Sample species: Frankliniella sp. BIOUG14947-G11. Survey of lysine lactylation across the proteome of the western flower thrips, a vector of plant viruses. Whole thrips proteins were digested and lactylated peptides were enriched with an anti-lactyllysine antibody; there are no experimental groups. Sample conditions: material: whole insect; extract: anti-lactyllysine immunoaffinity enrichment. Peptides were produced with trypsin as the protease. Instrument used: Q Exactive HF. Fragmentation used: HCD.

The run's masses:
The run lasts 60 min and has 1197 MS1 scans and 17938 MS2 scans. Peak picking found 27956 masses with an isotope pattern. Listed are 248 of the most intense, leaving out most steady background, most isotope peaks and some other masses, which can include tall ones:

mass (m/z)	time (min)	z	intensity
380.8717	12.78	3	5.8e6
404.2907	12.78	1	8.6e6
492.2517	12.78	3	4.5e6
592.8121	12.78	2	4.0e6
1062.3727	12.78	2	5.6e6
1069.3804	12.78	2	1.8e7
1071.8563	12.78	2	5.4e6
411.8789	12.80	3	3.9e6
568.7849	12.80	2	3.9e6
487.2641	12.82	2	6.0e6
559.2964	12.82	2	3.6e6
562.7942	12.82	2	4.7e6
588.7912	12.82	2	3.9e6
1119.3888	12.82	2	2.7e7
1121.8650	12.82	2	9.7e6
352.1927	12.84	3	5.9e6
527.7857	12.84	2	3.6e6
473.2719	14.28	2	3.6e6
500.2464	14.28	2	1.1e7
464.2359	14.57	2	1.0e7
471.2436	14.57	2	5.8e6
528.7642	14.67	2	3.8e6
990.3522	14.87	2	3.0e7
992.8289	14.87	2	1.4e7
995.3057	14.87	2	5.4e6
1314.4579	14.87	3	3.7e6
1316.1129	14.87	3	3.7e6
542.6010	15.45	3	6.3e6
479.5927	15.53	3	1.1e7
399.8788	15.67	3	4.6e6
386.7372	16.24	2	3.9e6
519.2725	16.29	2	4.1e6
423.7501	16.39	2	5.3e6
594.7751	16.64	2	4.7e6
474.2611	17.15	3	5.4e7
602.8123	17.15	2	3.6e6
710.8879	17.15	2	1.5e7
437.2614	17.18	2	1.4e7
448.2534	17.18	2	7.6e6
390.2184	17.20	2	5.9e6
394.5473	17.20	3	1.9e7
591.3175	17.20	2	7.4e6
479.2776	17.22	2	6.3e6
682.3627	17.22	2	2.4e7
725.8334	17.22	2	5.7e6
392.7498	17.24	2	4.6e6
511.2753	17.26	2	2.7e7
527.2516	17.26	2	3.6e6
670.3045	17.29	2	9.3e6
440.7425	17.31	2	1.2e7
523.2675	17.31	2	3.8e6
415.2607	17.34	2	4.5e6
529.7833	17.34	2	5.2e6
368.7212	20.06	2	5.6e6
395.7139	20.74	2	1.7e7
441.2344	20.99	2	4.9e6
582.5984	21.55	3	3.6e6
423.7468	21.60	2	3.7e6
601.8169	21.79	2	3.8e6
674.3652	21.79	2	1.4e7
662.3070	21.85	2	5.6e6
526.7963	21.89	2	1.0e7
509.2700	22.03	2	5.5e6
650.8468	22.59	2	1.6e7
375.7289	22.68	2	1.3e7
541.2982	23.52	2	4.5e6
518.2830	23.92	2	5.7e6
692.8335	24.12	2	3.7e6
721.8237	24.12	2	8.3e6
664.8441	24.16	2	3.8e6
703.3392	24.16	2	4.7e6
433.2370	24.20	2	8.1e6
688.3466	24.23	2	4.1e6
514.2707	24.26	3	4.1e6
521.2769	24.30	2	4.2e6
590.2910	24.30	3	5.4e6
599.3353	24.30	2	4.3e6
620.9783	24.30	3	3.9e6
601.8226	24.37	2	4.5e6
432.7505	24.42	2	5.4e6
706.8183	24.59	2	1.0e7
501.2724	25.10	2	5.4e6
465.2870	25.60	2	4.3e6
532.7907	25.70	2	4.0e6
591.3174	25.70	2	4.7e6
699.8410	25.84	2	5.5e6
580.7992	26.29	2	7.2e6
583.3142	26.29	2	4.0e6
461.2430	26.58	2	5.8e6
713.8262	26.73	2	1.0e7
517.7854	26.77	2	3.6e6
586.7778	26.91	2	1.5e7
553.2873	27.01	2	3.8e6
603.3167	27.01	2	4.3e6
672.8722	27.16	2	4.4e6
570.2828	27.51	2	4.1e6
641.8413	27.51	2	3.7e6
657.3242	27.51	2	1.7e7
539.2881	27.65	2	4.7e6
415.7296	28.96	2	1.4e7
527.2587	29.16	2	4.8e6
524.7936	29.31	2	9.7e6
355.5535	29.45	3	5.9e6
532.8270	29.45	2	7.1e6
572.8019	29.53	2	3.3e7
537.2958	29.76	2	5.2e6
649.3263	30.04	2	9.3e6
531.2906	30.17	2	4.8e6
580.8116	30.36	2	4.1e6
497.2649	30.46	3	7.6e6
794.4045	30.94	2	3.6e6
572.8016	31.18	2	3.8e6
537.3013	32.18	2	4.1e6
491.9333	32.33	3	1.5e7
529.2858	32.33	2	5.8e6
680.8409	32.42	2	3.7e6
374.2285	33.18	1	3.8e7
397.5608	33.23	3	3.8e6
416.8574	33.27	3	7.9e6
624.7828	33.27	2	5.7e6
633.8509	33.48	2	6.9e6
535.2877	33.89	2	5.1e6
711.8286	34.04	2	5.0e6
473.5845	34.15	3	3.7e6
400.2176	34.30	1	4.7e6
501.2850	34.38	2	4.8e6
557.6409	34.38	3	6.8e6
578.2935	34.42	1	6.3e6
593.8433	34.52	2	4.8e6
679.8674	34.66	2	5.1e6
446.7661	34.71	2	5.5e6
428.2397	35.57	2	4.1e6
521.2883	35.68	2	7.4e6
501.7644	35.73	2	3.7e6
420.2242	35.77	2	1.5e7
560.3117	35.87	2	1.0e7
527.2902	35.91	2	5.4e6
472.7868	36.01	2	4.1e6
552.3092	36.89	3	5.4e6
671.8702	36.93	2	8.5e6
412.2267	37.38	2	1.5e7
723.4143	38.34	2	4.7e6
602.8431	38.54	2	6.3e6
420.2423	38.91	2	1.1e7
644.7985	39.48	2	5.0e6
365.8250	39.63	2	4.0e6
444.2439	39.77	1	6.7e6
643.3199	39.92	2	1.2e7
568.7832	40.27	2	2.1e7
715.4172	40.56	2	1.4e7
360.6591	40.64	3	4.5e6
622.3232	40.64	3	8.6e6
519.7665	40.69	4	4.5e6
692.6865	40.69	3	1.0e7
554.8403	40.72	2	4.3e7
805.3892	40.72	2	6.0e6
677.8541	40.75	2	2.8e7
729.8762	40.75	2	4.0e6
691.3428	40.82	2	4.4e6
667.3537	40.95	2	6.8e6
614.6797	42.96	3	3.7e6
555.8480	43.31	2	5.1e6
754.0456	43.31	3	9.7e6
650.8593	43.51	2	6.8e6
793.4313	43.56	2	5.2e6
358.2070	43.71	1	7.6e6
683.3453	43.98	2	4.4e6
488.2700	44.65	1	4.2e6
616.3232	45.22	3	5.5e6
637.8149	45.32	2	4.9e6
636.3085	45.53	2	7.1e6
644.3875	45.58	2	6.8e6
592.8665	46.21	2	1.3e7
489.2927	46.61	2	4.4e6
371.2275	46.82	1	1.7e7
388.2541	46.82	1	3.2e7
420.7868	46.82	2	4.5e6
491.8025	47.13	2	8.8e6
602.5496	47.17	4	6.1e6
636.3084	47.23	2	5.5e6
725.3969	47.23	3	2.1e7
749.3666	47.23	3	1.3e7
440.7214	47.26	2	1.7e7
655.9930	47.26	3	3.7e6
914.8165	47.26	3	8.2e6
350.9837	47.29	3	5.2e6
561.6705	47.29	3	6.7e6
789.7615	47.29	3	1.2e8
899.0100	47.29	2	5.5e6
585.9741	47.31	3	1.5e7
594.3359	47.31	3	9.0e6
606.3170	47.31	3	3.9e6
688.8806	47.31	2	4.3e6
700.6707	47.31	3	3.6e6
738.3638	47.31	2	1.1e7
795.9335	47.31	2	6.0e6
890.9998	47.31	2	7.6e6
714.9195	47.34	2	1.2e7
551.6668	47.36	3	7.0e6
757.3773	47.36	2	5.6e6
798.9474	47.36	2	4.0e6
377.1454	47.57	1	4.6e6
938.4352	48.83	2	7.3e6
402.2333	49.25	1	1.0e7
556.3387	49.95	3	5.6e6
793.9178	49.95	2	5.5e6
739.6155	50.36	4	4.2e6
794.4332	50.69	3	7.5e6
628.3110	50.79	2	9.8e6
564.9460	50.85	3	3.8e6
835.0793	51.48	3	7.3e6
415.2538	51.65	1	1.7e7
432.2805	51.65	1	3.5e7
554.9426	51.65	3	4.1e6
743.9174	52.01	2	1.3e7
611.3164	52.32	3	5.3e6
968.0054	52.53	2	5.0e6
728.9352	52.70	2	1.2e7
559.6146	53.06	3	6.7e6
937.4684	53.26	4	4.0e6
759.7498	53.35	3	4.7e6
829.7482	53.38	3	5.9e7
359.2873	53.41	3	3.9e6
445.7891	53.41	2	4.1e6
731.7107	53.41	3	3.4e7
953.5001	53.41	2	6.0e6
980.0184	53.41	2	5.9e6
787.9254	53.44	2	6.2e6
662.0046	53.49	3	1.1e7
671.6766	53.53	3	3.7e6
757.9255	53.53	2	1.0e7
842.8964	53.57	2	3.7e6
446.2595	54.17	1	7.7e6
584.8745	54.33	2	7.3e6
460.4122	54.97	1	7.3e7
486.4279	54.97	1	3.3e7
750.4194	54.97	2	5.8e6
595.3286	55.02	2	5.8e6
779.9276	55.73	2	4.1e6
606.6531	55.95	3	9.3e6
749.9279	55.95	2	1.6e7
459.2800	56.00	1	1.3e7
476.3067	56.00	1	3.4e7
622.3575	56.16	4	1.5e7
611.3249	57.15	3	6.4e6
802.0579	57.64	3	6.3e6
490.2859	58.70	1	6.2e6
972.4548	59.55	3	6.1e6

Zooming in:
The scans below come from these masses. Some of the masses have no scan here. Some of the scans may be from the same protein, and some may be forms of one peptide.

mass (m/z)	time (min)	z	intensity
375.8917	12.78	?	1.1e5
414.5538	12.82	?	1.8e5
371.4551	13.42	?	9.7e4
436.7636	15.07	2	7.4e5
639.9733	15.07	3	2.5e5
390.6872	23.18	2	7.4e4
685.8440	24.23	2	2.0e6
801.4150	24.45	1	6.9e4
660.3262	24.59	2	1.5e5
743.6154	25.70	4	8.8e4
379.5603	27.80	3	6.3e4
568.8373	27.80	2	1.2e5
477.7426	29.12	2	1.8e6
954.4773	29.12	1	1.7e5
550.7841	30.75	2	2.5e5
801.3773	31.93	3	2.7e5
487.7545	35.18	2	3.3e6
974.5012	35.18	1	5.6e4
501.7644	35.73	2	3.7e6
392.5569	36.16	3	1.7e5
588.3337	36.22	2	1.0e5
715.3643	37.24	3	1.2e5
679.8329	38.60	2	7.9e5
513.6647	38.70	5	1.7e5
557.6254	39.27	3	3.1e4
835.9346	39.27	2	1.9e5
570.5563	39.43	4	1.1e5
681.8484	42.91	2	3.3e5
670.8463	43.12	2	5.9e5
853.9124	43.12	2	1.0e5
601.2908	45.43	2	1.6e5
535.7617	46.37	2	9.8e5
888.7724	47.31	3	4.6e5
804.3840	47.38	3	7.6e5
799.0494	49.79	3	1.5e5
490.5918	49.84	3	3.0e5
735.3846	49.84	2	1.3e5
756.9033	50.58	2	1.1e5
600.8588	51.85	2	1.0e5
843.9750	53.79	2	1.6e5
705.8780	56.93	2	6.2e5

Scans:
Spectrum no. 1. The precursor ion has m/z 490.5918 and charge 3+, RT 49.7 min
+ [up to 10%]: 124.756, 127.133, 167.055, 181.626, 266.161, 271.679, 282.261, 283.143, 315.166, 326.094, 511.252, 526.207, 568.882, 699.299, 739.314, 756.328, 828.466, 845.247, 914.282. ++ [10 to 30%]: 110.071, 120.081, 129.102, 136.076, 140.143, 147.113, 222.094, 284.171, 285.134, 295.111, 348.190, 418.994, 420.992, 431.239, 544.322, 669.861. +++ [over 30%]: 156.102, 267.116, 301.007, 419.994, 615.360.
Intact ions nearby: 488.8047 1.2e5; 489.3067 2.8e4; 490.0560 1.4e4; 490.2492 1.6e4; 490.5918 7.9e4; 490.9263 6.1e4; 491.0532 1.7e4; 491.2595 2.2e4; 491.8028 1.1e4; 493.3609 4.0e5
Ions assigned: 147.113: y1+ +K; 284.171: y2+ +H; 431.239: y3+ +F; 544.322: y4+ +I; 615.360: y5+ +A; 828.466: y7+ +NV; 669.861: y10++ +YFK[Lactyl]; 295.111: b2+ +MY; 129.102: y1-H2O+; 266.161: y2-H2O+; 739.314: b5-NH3+; 267.116: a2+; 511.252: int. YFK[Lactyl]; 110.071: imm. H; 120.081: imm. F; 136.076: imm. Y
Likeliest peptide: MYFK[Lactyl]NVAIFHK (confidence 90%)

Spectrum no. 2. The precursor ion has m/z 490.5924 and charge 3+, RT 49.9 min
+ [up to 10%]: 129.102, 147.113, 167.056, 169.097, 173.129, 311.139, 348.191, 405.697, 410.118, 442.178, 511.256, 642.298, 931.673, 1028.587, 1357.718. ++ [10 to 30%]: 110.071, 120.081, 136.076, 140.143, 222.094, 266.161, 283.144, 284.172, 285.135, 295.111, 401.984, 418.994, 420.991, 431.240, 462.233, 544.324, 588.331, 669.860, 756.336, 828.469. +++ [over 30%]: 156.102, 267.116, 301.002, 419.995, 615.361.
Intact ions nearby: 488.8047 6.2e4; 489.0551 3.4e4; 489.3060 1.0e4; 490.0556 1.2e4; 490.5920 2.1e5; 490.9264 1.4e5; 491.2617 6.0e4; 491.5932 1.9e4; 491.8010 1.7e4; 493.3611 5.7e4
The same precursor as scan 1 and at about the same time. The peaks in common include that scan's b2+, y1+, y2+, y3+, y4+, y5+, y7+ and y10++.
Ions assigned: 147.113: y1+ +K; 284.172: y2+ +H; 431.240: y3+ +F; 544.324: y4+ +I; 615.361: y5+ +A; 828.469: y7+ +NV; 1028.587: y8+ +K[Lactyl]; 588.331: y9++ +F; 669.860: y10++ +Y; 295.111: b2+ +MY; 442.178: b3+ +F; 642.298: b4+ +K[Lactyl]; 756.336: b5+ +N; 129.102: y1-H2O+; 266.161: y2-H2O+; 267.116: a2+; 283.144: int. YF-CO; 285.135: int. FH; 311.139: int. YF; 348.191: int. FK[Lactyl]; 462.233: int. FK[Lactyl]N; 511.256: int. YFK[Lactyl]; 110.071: imm. H; 120.081: imm. F; 136.076: imm. Y
Likeliest peptide: MYFK[Lactyl]NVAIFHK (confidence 90%)

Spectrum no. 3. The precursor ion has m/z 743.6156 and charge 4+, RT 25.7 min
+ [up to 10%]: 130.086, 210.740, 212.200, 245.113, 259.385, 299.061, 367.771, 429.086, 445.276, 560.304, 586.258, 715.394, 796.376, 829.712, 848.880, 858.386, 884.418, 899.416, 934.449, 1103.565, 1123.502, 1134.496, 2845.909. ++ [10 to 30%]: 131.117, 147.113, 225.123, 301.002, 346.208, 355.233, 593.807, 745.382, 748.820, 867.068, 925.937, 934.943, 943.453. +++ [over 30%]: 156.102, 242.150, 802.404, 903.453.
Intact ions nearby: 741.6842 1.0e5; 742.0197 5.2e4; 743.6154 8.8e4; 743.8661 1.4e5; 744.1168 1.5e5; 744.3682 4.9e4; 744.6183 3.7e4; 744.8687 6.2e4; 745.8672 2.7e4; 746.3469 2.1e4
Ions assigned: 147.113: y1+ +K; 346.208: y3+ +AQ; 445.276: y4+ +V; 560.304: y5+ +D; 745.382: y7+ +GQ; 802.404: y8+ +G; 903.453: y9+ +T; 1103.565: y10+ +K[Lactyl]; 884.418: b15++; 934.943: b16++ +T; 130.086: y1-NH3+; 593.807: y11-H2O++; 925.937: b16-H2O++
Likeliest peptide: LHIPNENVHHGNYQNTK[Lactyl]TGGQDVAQK (confidence 40%)

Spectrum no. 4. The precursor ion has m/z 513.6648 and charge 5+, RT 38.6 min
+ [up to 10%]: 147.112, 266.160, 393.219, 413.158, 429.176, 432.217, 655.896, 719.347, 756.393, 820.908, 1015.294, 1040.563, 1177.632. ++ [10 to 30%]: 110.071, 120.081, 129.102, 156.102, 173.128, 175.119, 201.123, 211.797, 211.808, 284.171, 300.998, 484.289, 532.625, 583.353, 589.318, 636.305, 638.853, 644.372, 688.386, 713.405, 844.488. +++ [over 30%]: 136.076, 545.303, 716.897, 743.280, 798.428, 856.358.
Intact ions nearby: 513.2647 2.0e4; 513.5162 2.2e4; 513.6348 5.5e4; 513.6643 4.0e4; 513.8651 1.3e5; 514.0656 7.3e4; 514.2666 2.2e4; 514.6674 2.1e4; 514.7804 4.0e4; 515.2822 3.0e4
Ions assigned: 147.112: y1+ +K; 284.171: y2+ +H; 484.289: y3+ +K[Lactyl]; 583.353: y4+ +V; 1040.563: y8+; 1177.632: y9+ +H; 589.318: y9++; 393.219: y9+++; 638.853: y10++ +V; 688.386: y11++ +V; 716.897: y12++ +G; 798.428: y13++ +Y; 532.625: y13+++; 856.358: b9+; 129.102: y1-H2O+; 266.160: y2-H2O+; 413.158: int. GSHM; 110.071: imm. H; 136.076: imm. Y
Likeliest peptide: IGSHMTGGDLYGVVHENTLVK[Lactyl]HK (confidence 90%)

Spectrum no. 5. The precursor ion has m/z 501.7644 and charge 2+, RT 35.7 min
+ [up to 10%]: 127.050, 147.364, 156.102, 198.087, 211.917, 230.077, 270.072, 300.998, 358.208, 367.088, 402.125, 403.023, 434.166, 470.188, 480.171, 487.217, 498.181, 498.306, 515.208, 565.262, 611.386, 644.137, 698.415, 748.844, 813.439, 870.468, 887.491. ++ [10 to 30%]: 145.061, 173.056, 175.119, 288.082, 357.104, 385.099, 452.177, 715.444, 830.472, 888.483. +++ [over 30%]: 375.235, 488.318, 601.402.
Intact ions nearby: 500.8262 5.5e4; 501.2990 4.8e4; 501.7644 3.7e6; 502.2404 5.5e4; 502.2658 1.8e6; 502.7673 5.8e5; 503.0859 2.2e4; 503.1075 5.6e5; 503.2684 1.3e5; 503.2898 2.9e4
Ions assigned: 175.119: y1+ +R; 375.235: y2+ +K[Lactyl]; 488.318: y3+ +I; 830.472: y6+ +IND; 887.491: y7+ +G; 173.056: b2+ +DG; 515.208: b5+ +IND; 358.208: y2-NH3+; 813.439: y6-NH3+; 870.468: y7-NH3+; 498.181: b5-NH3+; 145.061: a2+; 487.217: a5+; 230.077: int. ND
Likeliest peptide: DGINDIK[Lactyl]R (confidence 90%)

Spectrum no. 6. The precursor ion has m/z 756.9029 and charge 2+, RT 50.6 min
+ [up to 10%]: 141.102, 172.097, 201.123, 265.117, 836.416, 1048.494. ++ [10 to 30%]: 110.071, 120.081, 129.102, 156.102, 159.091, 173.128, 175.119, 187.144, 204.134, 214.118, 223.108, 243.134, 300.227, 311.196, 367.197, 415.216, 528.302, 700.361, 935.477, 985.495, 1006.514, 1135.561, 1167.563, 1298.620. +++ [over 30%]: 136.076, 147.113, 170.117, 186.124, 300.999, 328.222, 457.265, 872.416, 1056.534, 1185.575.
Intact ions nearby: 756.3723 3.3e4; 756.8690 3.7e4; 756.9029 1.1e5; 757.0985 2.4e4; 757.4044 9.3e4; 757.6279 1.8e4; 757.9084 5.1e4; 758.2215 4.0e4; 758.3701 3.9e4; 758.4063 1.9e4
Ions assigned: 147.113: y1+ +K; 204.134: y2+ +G; 367.197: y3+ +Y; 872.416: y8+; 985.495: y9+ +I; 1056.534: y10+ +A; 1185.575: y11+ +E; 700.361: y12++ +K[hydroxyisobutyryl]; 328.222: b2+ +IK[hydroxyisobutyryl]; 457.265: b3+ +E; 528.302: b4+ +A; 129.102: y1-H2O+; 186.124: y2-H2O+; 1167.563: y11-H2O+; 311.196: b2-NH3+; 300.227: a2+; 415.216: int. K[hydroxyisobutyryl]EA; 120.081: imm. F; 136.076: imm. Y
Likeliest peptide: IK[hydroxyisobutyryl]EAIDSGFVYGK (confidence 90%)

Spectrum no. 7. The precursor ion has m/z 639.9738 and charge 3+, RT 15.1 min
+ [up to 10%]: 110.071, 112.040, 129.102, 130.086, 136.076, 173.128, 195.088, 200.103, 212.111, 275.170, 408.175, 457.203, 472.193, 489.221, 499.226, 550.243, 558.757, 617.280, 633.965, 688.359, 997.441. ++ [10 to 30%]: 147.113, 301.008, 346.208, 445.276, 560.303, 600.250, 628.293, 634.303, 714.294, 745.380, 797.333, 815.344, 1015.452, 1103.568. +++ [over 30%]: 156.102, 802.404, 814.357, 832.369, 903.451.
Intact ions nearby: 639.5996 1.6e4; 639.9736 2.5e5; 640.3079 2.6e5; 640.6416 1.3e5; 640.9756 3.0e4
Ions assigned: 147.113: y1+ +K; 275.170: y2+ +Q; 346.208: y3+ +A; 445.276: y4+ +V; 560.303: y5+ +D; 688.359: y6+ +Q; 745.380: y7+ +G; 802.404: y8+ +G; 903.451: y9+ +T; 1103.568: y10+ +K[Lactyl]; 195.088: b2+ +HG; 472.193: b4+ +NY; 600.250: b5+ +Q; 714.294: b6+ +N; 815.344: b7+ +T; 408.175: b7++; 1015.452: b8+ +K[Lactyl]; 558.757: b9++ +T; 129.102: y1-H2O+; 130.086: y1-NH3+; 797.333: b7-H2O+; 997.441: b8-H2O+; 499.226: b8-H2O++; 550.243: b9-NH3++; 633.965: prec-H2O+++; 200.103: int. AQ; 110.071: imm. H; 136.076: imm. Y; 634.303: prec-H2O+++ iso1
Likeliest peptide: HGNYQNTK[Lactyl]TGGQDVAQK (confidence 90%)

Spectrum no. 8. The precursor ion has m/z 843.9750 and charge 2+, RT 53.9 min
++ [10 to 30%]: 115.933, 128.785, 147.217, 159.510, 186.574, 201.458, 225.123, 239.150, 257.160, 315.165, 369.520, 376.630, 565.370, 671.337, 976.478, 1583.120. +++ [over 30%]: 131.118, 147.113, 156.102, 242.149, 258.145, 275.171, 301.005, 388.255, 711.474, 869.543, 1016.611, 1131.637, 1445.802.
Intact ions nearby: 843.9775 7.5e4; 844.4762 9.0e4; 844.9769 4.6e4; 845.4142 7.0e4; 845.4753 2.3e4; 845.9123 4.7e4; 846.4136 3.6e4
Ions assigned: 147.113: y1+ +K; 275.171: y2+ +Q; 388.255: y3+ +I; 711.474: y6+ +PLI; 869.543: y8+ +GT; 1016.611: y9+ +F; 1131.637: y10+ +D; 1445.802: y13+ +GGK[Lactyl]; 242.149: b2+ +LQ; 671.337: b6+; 976.478: b9+ +FGT; 257.160: y2-H2O+; 258.145: y2-NH3+; 225.123: b2-NH3+; 315.165: int. GGK[Lactyl]; 565.370: int. PLIIQ
Likeliest peptide: LQGGK[Lactyl]DFGTPLIIQK (confidence 90%)

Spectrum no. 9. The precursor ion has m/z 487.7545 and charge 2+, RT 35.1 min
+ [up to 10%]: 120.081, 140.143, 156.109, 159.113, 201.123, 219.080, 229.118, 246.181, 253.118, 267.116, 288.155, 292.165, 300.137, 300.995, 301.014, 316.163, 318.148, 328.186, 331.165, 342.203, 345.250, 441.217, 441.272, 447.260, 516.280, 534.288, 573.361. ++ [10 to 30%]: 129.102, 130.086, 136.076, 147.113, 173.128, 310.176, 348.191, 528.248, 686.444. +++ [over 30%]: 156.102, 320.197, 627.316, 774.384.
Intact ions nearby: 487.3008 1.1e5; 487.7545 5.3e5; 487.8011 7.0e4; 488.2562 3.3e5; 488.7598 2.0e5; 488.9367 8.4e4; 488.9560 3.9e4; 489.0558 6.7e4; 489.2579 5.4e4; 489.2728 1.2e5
Ions assigned: 147.113: y1+ +K; 310.176: y2+ +Y; 441.217: y3+ +M; 528.248: y4+ +S; 627.316: y5+ +V; 774.384: y6+ +F; 348.191: b2+ +K[Lactyl]F; 447.260: b3+ +V; 534.288: b4+ +S; 129.102: y1-H2O+; 130.086: y1-NH3+; 292.165: y2-H2O+; 331.165: b2-NH3+; 516.280: b4-H2O+; 173.128: a1+; 320.197: a2+; 219.080: int. SM; 300.137: int. VSM-H2O; 318.148: int. VSM; 120.081: imm. F; 136.076: imm. Y
Likeliest peptide: K[Lactyl]FVSMYK (confidence 90%)

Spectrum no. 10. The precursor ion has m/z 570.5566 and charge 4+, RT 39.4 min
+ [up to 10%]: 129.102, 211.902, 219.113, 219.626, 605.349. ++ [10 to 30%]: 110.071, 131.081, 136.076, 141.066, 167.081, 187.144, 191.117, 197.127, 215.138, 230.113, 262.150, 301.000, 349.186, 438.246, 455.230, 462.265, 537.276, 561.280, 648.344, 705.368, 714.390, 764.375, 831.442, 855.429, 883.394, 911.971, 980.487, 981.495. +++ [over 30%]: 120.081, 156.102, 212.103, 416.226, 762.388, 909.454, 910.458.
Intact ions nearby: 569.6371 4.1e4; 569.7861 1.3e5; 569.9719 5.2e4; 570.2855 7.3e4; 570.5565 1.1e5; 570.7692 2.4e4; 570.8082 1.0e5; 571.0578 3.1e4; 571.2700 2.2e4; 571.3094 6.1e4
Ions assigned: 438.246: y4+; 219.626: y4++; 714.390: y6+ +YL; 855.429: y14++; 911.971: y15++ +I; 215.138: b2+ +LT; 129.102: y1-H2O+; 349.186: y6-NH3++; 197.127: b2-H2O+; 187.144: a2+; 110.071: imm. H; 136.076: imm. Y
Likeliest peptide: LTEIINTTHENVK[Lactyl]YLPGHK (confidence 35%)

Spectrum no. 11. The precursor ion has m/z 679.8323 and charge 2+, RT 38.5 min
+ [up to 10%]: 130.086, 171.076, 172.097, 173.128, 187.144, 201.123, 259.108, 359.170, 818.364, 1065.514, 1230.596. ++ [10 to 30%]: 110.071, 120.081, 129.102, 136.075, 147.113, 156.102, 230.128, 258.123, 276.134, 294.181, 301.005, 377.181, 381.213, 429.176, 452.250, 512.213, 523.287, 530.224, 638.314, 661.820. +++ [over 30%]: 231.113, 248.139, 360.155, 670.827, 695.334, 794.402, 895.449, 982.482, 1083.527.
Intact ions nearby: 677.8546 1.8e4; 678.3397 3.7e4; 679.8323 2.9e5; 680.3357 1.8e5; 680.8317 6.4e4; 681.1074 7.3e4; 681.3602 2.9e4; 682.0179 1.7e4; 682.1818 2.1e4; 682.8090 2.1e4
Ions assigned: 147.113: y1+ +K; 294.181: y2+ +F; 381.213: y3+ +S; 452.250: y4+ +A; 982.482: y10+; 1083.527: y11+ +T; 1230.596: y12+ +F; 276.134: b2+ +QF; 377.181: b3+ +T; 129.102: y1-H2O+; 130.086: y1-NH3+; 1065.514: y11-H2O+; 258.123: b2-H2O+; 259.108: b2-NH3+; 359.170: b3-H2O+; 360.155: b3-NH3+; 248.139: a2+; 670.827: prec-H2O++; 173.128: int. TV-CO; 201.123: int. TV; 120.081: imm. F
Likeliest peptide: QFTATVGDSASFK (confidence 99%)

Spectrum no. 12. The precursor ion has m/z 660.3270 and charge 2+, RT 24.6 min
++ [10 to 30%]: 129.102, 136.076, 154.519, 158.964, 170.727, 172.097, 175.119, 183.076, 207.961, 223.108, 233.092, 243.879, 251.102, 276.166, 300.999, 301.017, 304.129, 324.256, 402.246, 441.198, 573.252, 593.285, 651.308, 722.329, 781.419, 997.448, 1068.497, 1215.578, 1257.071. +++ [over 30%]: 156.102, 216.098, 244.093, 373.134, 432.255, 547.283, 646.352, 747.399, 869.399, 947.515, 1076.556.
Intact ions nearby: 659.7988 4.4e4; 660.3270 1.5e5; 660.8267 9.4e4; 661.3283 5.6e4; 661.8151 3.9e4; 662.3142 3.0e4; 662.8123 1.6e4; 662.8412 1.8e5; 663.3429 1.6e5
Ions assigned: 175.119: y1+ +R; 276.166: y2+ +T; 432.255: y4+ +GV; 547.283: y5+ +D; 646.352: y6+ +V; 747.399: y7+ +T; 947.515: y8+ +K[Lactyl]; 1076.556: y9+ +E; 244.093: b2+ +NE; 373.134: b3+ +E; 573.252: b4+ +K[Lactyl]; 216.098: a2+
Likeliest peptide: NEEK[Lactyl]TVDGVTR (confidence 90%)

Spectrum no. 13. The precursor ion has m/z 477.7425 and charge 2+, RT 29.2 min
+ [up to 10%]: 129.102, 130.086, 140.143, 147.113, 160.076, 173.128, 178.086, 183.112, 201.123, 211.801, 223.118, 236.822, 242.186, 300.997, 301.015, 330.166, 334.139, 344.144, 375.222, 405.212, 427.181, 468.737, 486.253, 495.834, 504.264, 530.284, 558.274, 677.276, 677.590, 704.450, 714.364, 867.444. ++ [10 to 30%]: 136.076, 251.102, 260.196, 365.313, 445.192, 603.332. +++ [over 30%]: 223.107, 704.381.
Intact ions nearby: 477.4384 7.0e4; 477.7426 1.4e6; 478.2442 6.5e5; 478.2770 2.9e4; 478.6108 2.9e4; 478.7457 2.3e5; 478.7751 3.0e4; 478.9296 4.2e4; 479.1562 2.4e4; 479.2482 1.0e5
Ions assigned: 147.113: y1+ +K; 260.196: y2+ +I; 375.222: y3+ +D; 504.264: y4+ +E; 603.332: y5+ +V; 704.381: y6+ +T; 867.444: y7+ +Y; 251.102: b2+ +SY; 129.102: y1-H2O+; 130.086: y1-NH3+; 242.186: y2-H2O+; 486.253: y4-H2O+; 334.139: b3-H2O+; 677.276: b6-H2O+; 223.107: a2+; 468.737: prec-H2O++; 173.128: int. TV-CO; 183.112: int. TV-H2O; 201.123: int. TV; 330.166: int. TVE; 344.144: int. VED; 445.192: int. TVED; 136.076: imm. Y
Likeliest peptide: SYTVEDIK (confidence 99%)

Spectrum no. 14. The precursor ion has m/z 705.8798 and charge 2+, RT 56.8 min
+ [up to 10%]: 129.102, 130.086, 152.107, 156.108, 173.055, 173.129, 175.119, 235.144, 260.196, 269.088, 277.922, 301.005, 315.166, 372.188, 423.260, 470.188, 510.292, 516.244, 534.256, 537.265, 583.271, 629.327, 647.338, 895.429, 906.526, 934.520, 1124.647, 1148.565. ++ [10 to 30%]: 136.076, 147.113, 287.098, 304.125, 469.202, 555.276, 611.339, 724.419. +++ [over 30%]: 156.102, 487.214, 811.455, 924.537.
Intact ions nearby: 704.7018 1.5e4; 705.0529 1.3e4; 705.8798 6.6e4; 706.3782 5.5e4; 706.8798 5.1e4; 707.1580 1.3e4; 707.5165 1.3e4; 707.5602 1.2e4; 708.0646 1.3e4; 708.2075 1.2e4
Ions assigned: 147.113: y1+ +K; 260.196: y2+ +I; 423.260: y3+ +Y; 510.292: y4+ +S; 611.339: y5+ +T; 724.419: y6+ +I; 811.455: y7+ +S; 924.537: y8+ +I; 1124.647: y9+ +K[Lactyl]; 173.055: b2+ +DG; 287.098: b3+ +N; 487.214: b4+ +K[Lactyl]; 129.102: y1-H2O+; 130.086: y1-NH3+; 906.526: y8-H2O+; 269.088: b3-H2O+; 469.202: b4-H2O+; 470.188: b4-NH3+; 583.271: b5-NH3+; 315.166: int. NK[Lactyl]; 372.188: int. GNK[Lactyl]; 136.076: imm. Y
Likeliest peptide: DGNK[Lactyl]ISITSYIK (confidence 90%)

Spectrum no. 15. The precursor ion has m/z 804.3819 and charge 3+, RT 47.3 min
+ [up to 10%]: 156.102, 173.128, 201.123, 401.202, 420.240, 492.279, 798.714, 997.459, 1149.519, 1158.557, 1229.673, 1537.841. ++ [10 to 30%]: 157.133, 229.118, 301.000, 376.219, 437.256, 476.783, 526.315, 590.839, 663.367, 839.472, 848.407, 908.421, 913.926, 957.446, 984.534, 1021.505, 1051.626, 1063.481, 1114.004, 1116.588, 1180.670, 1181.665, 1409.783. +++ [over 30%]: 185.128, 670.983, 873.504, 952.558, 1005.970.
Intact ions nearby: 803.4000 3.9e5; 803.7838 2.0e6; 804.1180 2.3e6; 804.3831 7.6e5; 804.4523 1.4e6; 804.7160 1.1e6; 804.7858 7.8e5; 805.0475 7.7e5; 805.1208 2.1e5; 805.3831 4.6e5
Ions assigned: 908.421: y8+; 1021.505: y9+ +L; 1158.557: y10+ +H; 913.926: y15++; 957.446: y16++ +S; 1005.970: y17++ +P; 1063.481: y18++ +D; 1114.004: y19++ +T; 1149.519: y20++ +A; 185.128: b2+ +LA; 401.202: b4+ +TD; 997.459: y17-NH3++; 157.133: a2+
Likeliest peptide: LATDPSM[Oxidation]SK[Lactyl]SFHLGQTEFNGR (confidence 30%)

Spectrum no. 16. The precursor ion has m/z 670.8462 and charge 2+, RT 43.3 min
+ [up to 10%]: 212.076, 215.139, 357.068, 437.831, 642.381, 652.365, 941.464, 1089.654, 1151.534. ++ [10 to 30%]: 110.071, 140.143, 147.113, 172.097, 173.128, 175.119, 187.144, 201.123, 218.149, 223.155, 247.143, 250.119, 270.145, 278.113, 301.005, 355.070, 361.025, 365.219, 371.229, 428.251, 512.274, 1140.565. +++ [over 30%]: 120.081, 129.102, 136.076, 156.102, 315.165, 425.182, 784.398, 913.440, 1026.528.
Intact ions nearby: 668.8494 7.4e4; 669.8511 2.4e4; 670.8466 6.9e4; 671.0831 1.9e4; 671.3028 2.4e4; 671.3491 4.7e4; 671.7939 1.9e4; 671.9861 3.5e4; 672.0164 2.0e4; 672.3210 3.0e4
Ions assigned: 147.113: y1+ +K; 218.149: y2+ +A; 365.219: y3+ +F; 784.398: y7+; 913.440: y8+ +E; 1026.528: y9+ +L; 1140.565: y10+ +N; 315.165: b2+ +K[Lactyl]N; 428.251: b3+ +L; 129.102: y1-H2O+; 201.123: y2-NH3+; 173.128: a1+; 120.081: imm. F
Likeliest peptide: K[Lactyl]NLEGQSFFAK (confidence 90%)

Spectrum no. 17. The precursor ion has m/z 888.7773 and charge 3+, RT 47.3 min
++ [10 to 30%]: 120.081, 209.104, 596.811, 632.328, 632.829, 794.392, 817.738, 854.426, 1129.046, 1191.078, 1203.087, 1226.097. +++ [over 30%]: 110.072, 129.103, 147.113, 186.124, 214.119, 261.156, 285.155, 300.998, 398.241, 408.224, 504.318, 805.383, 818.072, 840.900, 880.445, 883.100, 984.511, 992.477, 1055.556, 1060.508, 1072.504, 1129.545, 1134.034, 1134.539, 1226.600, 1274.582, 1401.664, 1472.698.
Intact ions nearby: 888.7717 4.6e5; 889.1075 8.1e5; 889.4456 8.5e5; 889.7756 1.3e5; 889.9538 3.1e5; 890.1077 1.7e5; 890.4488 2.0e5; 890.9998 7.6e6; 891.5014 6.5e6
Ions assigned: 147.113: y1+ +K; 261.156: y2+ +N; 408.224: y3+ +F; 1060.508: y17++; 1134.034: y18++ +F; 1226.097: y20++ +AI; 817.738: y20+++; 214.119: b2+ +NV; 285.155: b3+ +A; 398.241: b4+ +I; 1129.046: b19++; 129.103: y1-H2O+; 186.124: a2+; 883.100: prec-NH3+++; 209.104: int. AH; 110.072: imm. H; 120.081: imm. F; 818.072: y20+++ iso1; 1129.545: b19++ iso1; 1134.539: y18++ iso1
Likeliest peptide: NVAIFHK[hydroxyisobutyryl]DFSDAHAYNQIVFNK (confidence 35%)

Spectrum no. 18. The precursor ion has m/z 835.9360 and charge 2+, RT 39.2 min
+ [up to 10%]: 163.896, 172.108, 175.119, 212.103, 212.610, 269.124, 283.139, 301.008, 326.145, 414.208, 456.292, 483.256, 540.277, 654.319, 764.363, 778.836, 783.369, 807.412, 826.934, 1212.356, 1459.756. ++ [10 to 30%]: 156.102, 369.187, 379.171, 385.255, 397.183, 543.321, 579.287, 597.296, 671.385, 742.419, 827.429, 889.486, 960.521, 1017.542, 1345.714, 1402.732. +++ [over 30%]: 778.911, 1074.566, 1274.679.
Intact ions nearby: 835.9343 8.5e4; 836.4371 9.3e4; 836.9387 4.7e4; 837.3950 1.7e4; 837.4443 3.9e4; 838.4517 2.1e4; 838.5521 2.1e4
Ions assigned: 175.119: y1+ +R; 385.255: y3+ +PI; 456.292: y4+ +A; 543.321: y5+ +S; 671.385: y7+ +GA; 742.419: y8+ +A; 889.486: y9+ +F; 960.521: y10+ +A; 1017.542: y11+ +G; 1074.566: y12+ +G; 1274.679: y13+ +K[Lactyl]; 1345.714: y14+ +A; 1402.732: y15+ +G; 1459.756: y16+ +G; 778.911: y17++ +P; 807.412: y18++ +G; 212.103: b3+ +GGP; 269.124: b4+ +G; 326.145: b5+ +G; 397.183: b6+ +A; 597.296: b7+ +K[Lactyl]; 654.319: b8+ +G; 379.171: b6-H2O+; 579.287: b7-H2O+; 764.363: b10-H2O+; 369.187: a6+; 826.934: prec-H2O++; 283.139: int. PGGA; 483.256: int. PGGAK[Lactyl]; 540.277: int. PGGAK[Lactyl]G; 827.429: prec-H2O++ iso1
Likeliest peptide: GGPGGAK[Lactyl]GGAFAGASAPIR (confidence 90%)

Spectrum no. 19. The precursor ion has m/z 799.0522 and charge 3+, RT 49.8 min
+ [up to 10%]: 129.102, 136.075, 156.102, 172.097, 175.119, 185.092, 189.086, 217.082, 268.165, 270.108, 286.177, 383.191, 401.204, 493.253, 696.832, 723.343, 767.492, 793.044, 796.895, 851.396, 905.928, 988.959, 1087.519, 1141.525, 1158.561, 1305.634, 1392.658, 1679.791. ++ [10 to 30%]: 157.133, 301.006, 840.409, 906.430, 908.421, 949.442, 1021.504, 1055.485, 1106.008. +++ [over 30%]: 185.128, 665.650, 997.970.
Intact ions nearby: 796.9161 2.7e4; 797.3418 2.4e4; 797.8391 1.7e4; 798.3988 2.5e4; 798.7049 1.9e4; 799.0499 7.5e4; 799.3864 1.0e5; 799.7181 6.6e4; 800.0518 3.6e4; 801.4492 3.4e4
Ions assigned: 175.119: y1+ +R; 493.253: y4+ +FNG; 723.343: y6+ +TE; 851.396: y7+ +Q; 908.421: y8+ +G; 1021.504: y9+ +L; 1158.561: y10+ +H; 1305.634: y11+ +F; 1392.658: y12+ +S; 696.832: y12++; 796.895: y13++ +K[Lactyl]; 1679.791: y14+ +S; 840.409: y14++; 905.928: y15++ +M; 949.442: y16++ +S; 997.970: y17++ +P; 1055.485: y18++ +D; 1106.008: y19++ +T; 1141.525: y20++ +A; 185.128: b2+ +LA; 286.177: b3+ +T; 401.204: b4+ +D; 988.959: y17-H2O++; 268.165: b3-H2O+; 383.191: b4-H2O+; 157.133: a2+; 793.044: prec-H2O+++; 185.092: int. PS; 189.086: int. TD-CO; 217.082: int. TD; 906.430: y15++ iso1
Likeliest peptide: LATDPSMSK[Lactyl]SFHLGQTEFNGR (confidence 90%)

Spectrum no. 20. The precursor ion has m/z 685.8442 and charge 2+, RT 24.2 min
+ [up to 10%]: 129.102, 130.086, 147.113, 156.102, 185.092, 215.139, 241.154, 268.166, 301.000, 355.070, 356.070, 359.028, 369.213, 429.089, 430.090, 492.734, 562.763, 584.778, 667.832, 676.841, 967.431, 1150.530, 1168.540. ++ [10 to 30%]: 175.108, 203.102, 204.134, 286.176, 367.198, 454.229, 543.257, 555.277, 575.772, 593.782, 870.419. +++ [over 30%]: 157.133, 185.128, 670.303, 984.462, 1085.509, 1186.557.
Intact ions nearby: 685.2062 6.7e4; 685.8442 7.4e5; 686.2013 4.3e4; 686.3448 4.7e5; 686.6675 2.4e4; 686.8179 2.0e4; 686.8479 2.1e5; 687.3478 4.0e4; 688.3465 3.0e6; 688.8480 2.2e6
Ions assigned: 147.113: y1+ +K; 204.134: y2+ +G; 367.198: y3+ +Y; 454.229: y4+ +S; 555.277: y5+ +T; 670.303: y6+ +D; 870.419: y7+ +K[Lactyl]; 984.462: y8+ +N; 492.734: y8++; 1085.509: y9+ +T; 543.257: y9++; 1186.557: y10+ +T; 593.782: y10++; 185.128: b2+ +AI; 286.176: b3+ +T; 129.102: y1-H2O+; 130.086: y1-NH3+; 967.431: y8-NH3+; 1168.540: y10-H2O+; 584.778: y10-H2O++; 268.166: b3-H2O+; 369.213: b4-H2O+; 1150.530: b10-NH3+; 157.133: a2+; 676.841: prec-H2O++; 175.108: int. TT-CO; 185.092: int. TT-H2O; 203.102: int. TT; 215.139: int. IT
Likeliest peptide: AITTNK[Lactyl]DTSYGK (confidence 90%)

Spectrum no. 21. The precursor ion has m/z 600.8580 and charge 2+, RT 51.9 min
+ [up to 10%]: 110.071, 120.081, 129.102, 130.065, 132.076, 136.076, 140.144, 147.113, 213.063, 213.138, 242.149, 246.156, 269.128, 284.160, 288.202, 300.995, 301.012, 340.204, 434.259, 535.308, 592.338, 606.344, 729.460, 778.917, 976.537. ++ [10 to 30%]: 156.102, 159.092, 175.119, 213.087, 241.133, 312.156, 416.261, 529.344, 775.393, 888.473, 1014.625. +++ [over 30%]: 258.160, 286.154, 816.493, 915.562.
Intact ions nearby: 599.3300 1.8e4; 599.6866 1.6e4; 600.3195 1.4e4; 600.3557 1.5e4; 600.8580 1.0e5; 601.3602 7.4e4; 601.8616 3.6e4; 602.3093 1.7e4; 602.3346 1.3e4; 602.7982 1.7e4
Ions assigned: 175.119: y1+ +R; 246.156: y2+ +A; 416.261: y4+ +AV; 529.344: y5+ +L; 729.460: y6+ +K[Lactyl]; 816.493: y7+ +S; 915.562: y8+ +V; 1014.625: y9+ +V; 286.154: b2+ +WV; 258.160: a2+; 592.338: prec-NH3++; 242.149: int. AVA; 159.092: imm. W
Likeliest peptide: WVVSK[Lactyl]LAVAR (confidence 90%)

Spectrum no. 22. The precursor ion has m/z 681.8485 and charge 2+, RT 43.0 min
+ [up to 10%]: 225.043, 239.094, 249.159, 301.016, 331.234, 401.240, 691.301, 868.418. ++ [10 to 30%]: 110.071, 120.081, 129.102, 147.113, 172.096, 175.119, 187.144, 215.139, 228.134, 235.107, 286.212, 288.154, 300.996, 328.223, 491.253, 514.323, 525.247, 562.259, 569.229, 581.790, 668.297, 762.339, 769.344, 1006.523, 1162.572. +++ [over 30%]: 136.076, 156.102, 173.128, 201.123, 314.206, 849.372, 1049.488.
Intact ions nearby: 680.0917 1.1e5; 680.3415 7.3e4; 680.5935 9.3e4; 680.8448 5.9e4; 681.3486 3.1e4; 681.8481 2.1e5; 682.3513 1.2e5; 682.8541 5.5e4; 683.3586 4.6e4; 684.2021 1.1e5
Ions assigned: 562.259: y5+; 691.301: y6+ +E; 762.339: y7+ +A; 849.372: y8+ +S; 1049.488: y9+ +K[Lactyl]; 525.247: y9++; 1162.572: y10+ +L; 581.790: y10++; 201.123: b2+ +SL; 314.206: b3+ +L; 514.323: b4+ +K[Lactyl]; 173.128: a2+; 286.212: a3+; 288.154: int. K[Lactyl]S; 401.240: int. LK[Lactyl]S; 110.071: imm. H; 136.076: imm. Y
Likeliest peptide: SLLK[Lactyl]SAESGHVY (confidence 90%)

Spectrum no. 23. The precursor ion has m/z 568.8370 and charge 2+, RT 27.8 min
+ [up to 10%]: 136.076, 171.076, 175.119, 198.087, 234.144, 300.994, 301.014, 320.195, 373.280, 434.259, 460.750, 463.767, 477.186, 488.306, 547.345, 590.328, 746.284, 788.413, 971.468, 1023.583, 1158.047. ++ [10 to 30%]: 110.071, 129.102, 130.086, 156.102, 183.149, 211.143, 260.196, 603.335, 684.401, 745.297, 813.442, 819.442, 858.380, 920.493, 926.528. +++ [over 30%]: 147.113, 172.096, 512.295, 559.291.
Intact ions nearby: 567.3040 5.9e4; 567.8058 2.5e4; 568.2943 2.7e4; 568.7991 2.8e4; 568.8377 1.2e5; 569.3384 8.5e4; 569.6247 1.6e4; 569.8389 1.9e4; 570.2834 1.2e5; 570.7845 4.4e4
Ions assigned: 147.113: y1+ +K; 234.144: y2+ +S; 434.259: y3+ +K[Lactyl]; 547.345: y4+ +I; 684.401: y5+ +H; 813.442: y6+ +E; 926.528: y7+ +L; 463.767: y7++; 1023.583: y8+ +P; 512.295: y8++; 211.143: b2+ +LP; 590.328: b5+ +LEH; 129.102: y1-H2O+; 130.086: y1-NH3+; 183.149: a2+; 110.071: imm. H
Likeliest peptide: LPLEHIK[Lactyl]SK (confidence 90%)

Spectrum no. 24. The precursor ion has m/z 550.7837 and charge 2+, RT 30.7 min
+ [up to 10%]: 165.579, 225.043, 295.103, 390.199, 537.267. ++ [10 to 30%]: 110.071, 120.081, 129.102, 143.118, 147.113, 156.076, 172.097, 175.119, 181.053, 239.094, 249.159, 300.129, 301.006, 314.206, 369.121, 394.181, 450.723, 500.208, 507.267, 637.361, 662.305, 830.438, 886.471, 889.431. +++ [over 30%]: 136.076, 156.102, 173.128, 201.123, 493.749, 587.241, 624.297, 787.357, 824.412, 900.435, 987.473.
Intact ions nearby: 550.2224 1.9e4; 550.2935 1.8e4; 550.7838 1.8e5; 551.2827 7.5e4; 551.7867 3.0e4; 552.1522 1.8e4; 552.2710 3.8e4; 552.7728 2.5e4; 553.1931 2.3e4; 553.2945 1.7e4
Relative to scan 22, this peptide measures about 262.13 Da lighter. The peaks in common include that scan's b2+ and b3+. Shifted by that mass, divided by the ion's charge: that scan's y5+ to 300.129 (y3+ here), y7+ to 500.208 (y5+ here), y8+ to 587.241 (y6+ here), y9+ to 787.357 (y7+ here), y9++ to 394.181 (y7++ here).
Ions assigned: 156.076: y1+ +H; 300.129: y3+ +SG; 500.208: y5+ +AE; 587.241: y6+ +S; 787.357: y7+ +K[Lactyl]; 394.181: y7++; 900.435: y8+ +L; 450.723: y8++; 507.267: y9++ +L; 201.123: b2+ +SL; 314.206: b3+ +L; 173.128: a2+; 110.071: imm. H
Likeliest peptide: SLLK[Lactyl]SAESGH (confidence 90%)

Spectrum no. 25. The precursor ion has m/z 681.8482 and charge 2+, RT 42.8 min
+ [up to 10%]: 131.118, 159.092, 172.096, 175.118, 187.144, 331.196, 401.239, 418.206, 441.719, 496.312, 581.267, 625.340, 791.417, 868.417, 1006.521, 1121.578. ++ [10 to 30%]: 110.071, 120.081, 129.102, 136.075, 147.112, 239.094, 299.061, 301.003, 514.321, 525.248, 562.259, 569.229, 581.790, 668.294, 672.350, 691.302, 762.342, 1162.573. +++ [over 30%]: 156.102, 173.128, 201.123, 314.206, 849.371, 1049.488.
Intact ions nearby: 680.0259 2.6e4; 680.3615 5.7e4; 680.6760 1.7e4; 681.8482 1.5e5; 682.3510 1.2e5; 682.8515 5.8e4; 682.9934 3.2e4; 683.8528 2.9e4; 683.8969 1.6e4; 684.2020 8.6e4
Same precursor as scan 22 and at about the same time. Shared peaks include scan 22's y5+, y6+, y7+, y8+, y9+, y9++, y10+ and y10++.
Ions assigned: 418.206: y3+ +HVY; 562.259: y5+ +SG; 691.302: y6+ +E; 762.342: y7+ +A; 849.371: y8+ +S; 1049.488: y9+ +K[Lactyl]; 525.248: y9++; 1162.573: y10+ +L; 581.790: y10++; 201.123: b2+ +SL; 314.206: b3+ +L; 514.321: b4+ +K[Lactyl]; 496.312: b4-H2O+; 173.128: a2+; 401.239: int. LK[Lactyl]S; 110.071: imm. H; 136.075: imm. Y
Likeliest peptide: SLLK[Lactyl]SAESGHVY (confidence 90%)

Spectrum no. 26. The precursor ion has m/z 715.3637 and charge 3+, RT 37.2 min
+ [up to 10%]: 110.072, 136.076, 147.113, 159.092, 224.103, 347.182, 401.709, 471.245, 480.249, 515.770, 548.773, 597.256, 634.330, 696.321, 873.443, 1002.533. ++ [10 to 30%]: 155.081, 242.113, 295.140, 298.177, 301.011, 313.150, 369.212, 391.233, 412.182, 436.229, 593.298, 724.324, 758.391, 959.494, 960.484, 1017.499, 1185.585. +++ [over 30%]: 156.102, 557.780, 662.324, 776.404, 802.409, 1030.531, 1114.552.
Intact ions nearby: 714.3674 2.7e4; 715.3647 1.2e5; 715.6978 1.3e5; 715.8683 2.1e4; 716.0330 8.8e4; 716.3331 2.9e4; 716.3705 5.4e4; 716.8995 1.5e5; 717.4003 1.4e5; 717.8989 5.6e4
Ions assigned: 147.113: y1+ +K; 391.233: y3+ +PF; 802.409: y7+; 401.709: y7++; 873.443: y8+ +A; 960.484: y9+ +S; 1017.499: y10+ +G; 1114.552: y11+ +P; 557.780: y11++; 1185.585: y12+ +A; 593.298: y12++; 436.229: b4+; 662.324: b6+ +PE; 959.494: b8+ +PK[Lactyl]; 480.249: b8++; 1030.531: b9+ +A; 515.770: b9++; 548.773: y11-H2O++; 347.182: b3-H2O+; 471.245: b8-H2O++; 634.330: a6+; 1002.533: a9+; 155.081: int. PG; 224.103: int. PGS-H2O; 242.113: int. PGS; 298.177: int. PK[Lactyl]; 313.150: int. APGS; 369.212: int. PK[Lactyl]A; 412.182: int. PAQD; 110.072: imm. H
Likeliest peptide: HVQAPEPK[Lactyl]APGSAPAQDPFK (confidence 90%)

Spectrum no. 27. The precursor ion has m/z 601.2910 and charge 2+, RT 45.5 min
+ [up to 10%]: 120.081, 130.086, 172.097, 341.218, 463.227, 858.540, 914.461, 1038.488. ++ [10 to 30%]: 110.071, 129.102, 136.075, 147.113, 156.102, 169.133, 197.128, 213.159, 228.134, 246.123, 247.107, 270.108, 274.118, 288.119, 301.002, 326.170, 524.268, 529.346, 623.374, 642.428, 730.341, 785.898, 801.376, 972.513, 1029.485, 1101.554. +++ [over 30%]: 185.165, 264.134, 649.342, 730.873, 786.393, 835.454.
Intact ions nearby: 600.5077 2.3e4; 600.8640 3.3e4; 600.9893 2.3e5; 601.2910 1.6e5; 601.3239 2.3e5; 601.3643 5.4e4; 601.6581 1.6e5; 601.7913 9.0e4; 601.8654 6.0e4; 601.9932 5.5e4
Ions assigned: 147.113: y1+ +K; 730.341: y6+; 801.376: y7+ +A; 914.461: y8+ +L; 1029.485: y9+ +D; 288.119: b3+ +ATD; 129.102: y1-H2O+; 130.086: y1-NH3+; 270.108: b3-H2O+; 120.081: imm. F; 136.075: imm. Y
Likeliest peptide: ATDLADFYSAK (confidence 99%)

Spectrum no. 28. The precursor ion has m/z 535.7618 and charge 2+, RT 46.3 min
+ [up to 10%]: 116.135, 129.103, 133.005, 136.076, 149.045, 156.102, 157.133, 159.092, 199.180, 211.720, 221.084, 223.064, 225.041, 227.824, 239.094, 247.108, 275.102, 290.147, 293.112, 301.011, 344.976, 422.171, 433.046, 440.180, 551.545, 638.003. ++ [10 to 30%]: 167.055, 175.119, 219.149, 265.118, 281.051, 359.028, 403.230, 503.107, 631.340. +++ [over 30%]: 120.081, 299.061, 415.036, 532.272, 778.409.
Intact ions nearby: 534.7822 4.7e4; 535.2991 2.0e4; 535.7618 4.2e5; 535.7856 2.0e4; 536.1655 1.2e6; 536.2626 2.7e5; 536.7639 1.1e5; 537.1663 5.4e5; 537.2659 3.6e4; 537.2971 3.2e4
Ions assigned: 175.119: y1+ +R; 290.147: y2+ +D; 403.230: y3+ +L; 532.272: y4+ +E; 631.340: y5+ +V; 778.409: y6+ +F; 293.112: b2+ +EY; 440.180: b3+ +F; 275.102: b2-H2O+; 422.171: b3-H2O+; 265.118: a2+; 120.081: imm. F; 136.076: imm. Y
Likeliest peptide: EYFVELDR (confidence 99%)

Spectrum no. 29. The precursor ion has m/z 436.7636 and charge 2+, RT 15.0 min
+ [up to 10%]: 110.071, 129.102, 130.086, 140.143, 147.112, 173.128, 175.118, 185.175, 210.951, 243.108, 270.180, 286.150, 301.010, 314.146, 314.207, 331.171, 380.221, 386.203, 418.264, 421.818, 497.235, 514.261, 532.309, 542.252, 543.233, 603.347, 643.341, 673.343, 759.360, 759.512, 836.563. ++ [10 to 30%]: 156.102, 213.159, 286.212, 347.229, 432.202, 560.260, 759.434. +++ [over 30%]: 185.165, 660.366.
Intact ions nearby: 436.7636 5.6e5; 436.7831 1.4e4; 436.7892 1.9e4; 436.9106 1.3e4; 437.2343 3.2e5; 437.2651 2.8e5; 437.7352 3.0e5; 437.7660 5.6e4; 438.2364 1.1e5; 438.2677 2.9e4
Ions assigned: 147.112: y1+ +K; 347.229: y2+ +K[Lactyl]; 418.264: y3+ +A; 532.309: y4+ +N; 603.347: y5+ +A; 660.366: y6+ +G; 759.434: y7+ +V; 380.221: y7++; 213.159: b2+ +IV; 270.180: b3+ +G; 129.102: y1-H2O+; 130.086: y1-NH3+; 643.341: y6-NH3+; 185.165: a2+; 243.108: int. GAN; 314.146: int. GANA; 386.203: int. NAK[Lactyl]
Likeliest peptide: IVGANAK[Lactyl]K (confidence 90%)

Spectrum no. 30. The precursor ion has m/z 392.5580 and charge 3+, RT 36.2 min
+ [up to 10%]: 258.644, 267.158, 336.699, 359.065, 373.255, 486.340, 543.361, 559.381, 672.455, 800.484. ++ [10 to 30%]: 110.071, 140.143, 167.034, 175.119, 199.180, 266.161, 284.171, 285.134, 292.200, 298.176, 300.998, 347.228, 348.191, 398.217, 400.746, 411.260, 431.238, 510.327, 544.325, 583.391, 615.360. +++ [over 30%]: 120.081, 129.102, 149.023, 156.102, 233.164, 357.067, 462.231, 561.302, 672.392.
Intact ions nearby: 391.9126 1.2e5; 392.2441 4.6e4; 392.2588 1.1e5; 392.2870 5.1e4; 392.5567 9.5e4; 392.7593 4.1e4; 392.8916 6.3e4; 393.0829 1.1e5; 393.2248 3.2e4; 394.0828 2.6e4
Compared with scan 1, the neutral mass is about 294.10 Da lighter. Recurring here: scan 1's y2+, y3+, y4+ and y5+.
Ions assigned: 284.171: y2+ +HK; 431.238: y3+ +F; 544.325: y4+ +I; 615.360: y5+ +A; 348.191: b2+ +FK[Lactyl]; 462.231: b3+ +N; 561.302: b4+ +V; 129.102: y1-H2O+; 266.161: y2-H2O+; 398.217: int. IFH; 110.071: imm. H; 120.081: imm. F
Likeliest peptide: FK[Lactyl]NVAIFHK (confidence 90%)

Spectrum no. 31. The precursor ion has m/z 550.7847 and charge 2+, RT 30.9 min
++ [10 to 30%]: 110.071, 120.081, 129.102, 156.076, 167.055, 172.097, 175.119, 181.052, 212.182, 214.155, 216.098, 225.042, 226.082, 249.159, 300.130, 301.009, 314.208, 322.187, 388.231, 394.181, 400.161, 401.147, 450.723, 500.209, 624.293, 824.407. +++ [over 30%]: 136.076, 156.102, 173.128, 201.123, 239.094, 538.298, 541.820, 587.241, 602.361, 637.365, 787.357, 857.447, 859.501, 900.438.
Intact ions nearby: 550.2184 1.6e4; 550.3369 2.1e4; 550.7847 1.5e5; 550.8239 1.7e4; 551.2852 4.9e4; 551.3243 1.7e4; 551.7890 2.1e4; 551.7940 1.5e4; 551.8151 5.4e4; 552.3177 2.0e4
Same precursor as scan 24 and at about the same time. Recurring here: that scan's y1+, y3+, y5+, y6+, y7+, y7++, y8+ and y8++.
Ions assigned: 156.076: y1+ +H; 300.130: y3+ +SG; 500.209: y5+ +AE; 587.241: y6+ +S; 787.357: y7+ +K[Lactyl]; 394.181: y7++; 900.438: y8+ +L; 450.723: y8++; 201.123: b2+ +SL; 314.208: b3+ +L; 173.128: a2+; 110.071: imm. H
Likeliest peptide: SLLK[Lactyl]SAESGH (confidence 90%)

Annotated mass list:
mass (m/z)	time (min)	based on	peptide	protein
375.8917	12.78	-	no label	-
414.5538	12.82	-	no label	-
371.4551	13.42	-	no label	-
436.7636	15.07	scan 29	IVGANAK[Lactyl]K	Glycerol-3-phosphate dehydrogenase [NAD(+)] (A0A6J1TNT5)
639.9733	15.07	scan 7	HGNYQNTK[Lactyl]TGGQDVAQK	Hexamerin (A0AAE1HGS4)
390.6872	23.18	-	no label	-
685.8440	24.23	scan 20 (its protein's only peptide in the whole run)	AITTNK[Lactyl]DTSYGK	3-hydroxyisobutyryl-CoA hydrolase, mitochondrial (A0A6J1TC67) (rests on one peptide)
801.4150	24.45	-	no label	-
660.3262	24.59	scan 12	NEEK[Lactyl]TVDGVTR	Uncharacterized protein LOC113217433 (A0A6J1TK41)
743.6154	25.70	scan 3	LHIPNENVHHGNYQNTK[Lactyl]TGGQDVAQK (only a guess)	Hexamerin (A0AAE1HGS4), if the peptide is right
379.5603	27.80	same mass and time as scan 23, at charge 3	LPLEHIK[Lactyl]SK	Fasciclin-1 (A0A9C6U5D6)
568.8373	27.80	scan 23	LPLEHIK[Lactyl]SK	Fasciclin-1 (A0A9C6U5D6)
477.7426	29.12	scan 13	SYTVEDIK	Hexamerin (A0AAE1HGS4)
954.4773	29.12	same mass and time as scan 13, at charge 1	SYTVEDIK	Hexamerin (A0AAE1HGS4)
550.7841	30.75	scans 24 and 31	SLLK[Lactyl]SAESGH	Hexamerin (A0AAE1HGS4)
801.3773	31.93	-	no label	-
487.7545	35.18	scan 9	K[Lactyl]FVSMYK	Hexamerin (A0AAE1HGS4)
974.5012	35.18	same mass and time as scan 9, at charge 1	K[Lactyl]FVSMYK	Hexamerin (A0AAE1HGS4)
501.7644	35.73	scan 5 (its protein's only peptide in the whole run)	DGINDIK[Lactyl]R	cAMP-dependent protein kinase catalytic subunit alpha (A0AAE1GTR3) (rests on one peptide)
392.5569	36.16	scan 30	FK[Lactyl]NVAIFHK	Hexamerin (A0AAE1HGS4)
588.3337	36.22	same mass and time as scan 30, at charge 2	FK[Lactyl]NVAIFHK	Hexamerin (A0AAE1HGS4)
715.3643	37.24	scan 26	HVQAPEPK[Lactyl]APGSAPAQDPFK	PDZ and LIM domain protein Zasp isoform X1 (A0A9C6XUA9)
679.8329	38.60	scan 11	QFTATVGDSASFK	Hexamerin (A0AAE1HGS4)
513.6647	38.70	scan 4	IGSHMTGGDLYGVVHENTLVK[Lactyl]HK	H(+)-transporting two-sector ATPase (A0A6J1S7P8)
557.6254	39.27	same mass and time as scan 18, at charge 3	GGPGGAK[Lactyl]GGAFAGASAPIR	PDZ and LIM domain protein Zasp isoform X1 (A0A9C6XUA9)
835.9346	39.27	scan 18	GGPGGAK[Lactyl]GGAFAGASAPIR	PDZ and LIM domain protein Zasp isoform X1 (A0A9C6XUA9)
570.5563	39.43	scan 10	LTEIINTTHENVK[Lactyl]YLPGHK (only a guess)	Glycerol-3-phosphate dehydrogenase [NAD(+)] (A0A6J1TNT5), if the peptide is right
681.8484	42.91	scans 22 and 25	SLLK[Lactyl]SAESGHVY	Hexamerin (A0AAE1HGS4)
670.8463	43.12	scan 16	K[Lactyl]NLEGQSFFAK	PDZ and LIM domain protein Zasp isoform X1 (A0A9C6XUA9)
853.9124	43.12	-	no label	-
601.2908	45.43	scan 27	ATDLADFYSAK	Hexamerin (A0AAE1HGS4)
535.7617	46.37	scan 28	EYFVELDR	Hexamerin (A0AAE1HGS4)
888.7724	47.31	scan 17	NVAIFHK[hydroxyisobutyryl]DFSDAHAYNQIVFNK (only a guess)	Hexamerin (A0AAE1HGS4), if the peptide is right
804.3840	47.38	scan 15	LATDPSM[Oxidation]SK[Lactyl]SFHLGQTEFNGR (only a guess)	Fasciclin-1 (A0A9C6U5D6), if the peptide is right
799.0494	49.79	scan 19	LATDPSMSK[Lactyl]SFHLGQTEFNGR	Fasciclin-1 (A0A9C6U5D6)
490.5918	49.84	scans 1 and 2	MYFK[Lactyl]NVAIFHK	Hexamerin (A0AAE1HGS4)
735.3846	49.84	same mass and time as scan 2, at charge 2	MYFK[Lactyl]NVAIFHK	Hexamerin (A0AAE1HGS4)
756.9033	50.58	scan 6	IK[hydroxyisobutyryl]EAIDSGFVYGK	Hexamerin (A0AAE1HGS4)
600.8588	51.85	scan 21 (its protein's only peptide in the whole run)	WVVSK[Lactyl]LAVAR	Medium-chain acyl-CoA ligase ACSF2, mitochondrial (A0A9C6U0U2) (rests on one peptide)
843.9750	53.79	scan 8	LQGGK[Lactyl]DFGTPLIIQK	PDZ and LIM domain protein Zasp isoform X1 (A0A9C6XUA9)
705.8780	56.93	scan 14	DGNK[Lactyl]ISITSYIK	Hexamerin (A0AAE1HGS4)

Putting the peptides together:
- Scans 1, 2, 6, 7, 9, 11, 13, 14, 22, 24, 25, 27, 28, 30 and 31: 12 peptides of Hexamerin (KUF71_010212, A0AAE1HGS4, Frankliniella fusca). These scans cover residues 117-133, 177-183, 269-279, 406-413, 419-443, 638-645, 663-687 and 767-777 of its 829 residues. Scans 3 and 17 may belong here too.
- Scans 8, 16, 18 and 26: 4 peptides of PDZ and LIM domain protein Zasp isoform X1 (LOC113218471, A0A9C6XUA9, Frankliniella occidentalis). These scans cover residues 21-35, 249-268, 590-608 and 779-789 of its 800 residues.
- Scans 19 and 23: 2 peptides of Fasciclin-1 (LOC113212539, A0A9C6U5D6, Frankliniella occidentalis). These scans cover residues 200-208 and 282-302 of its 466 residues. Scan 15 may belong here too.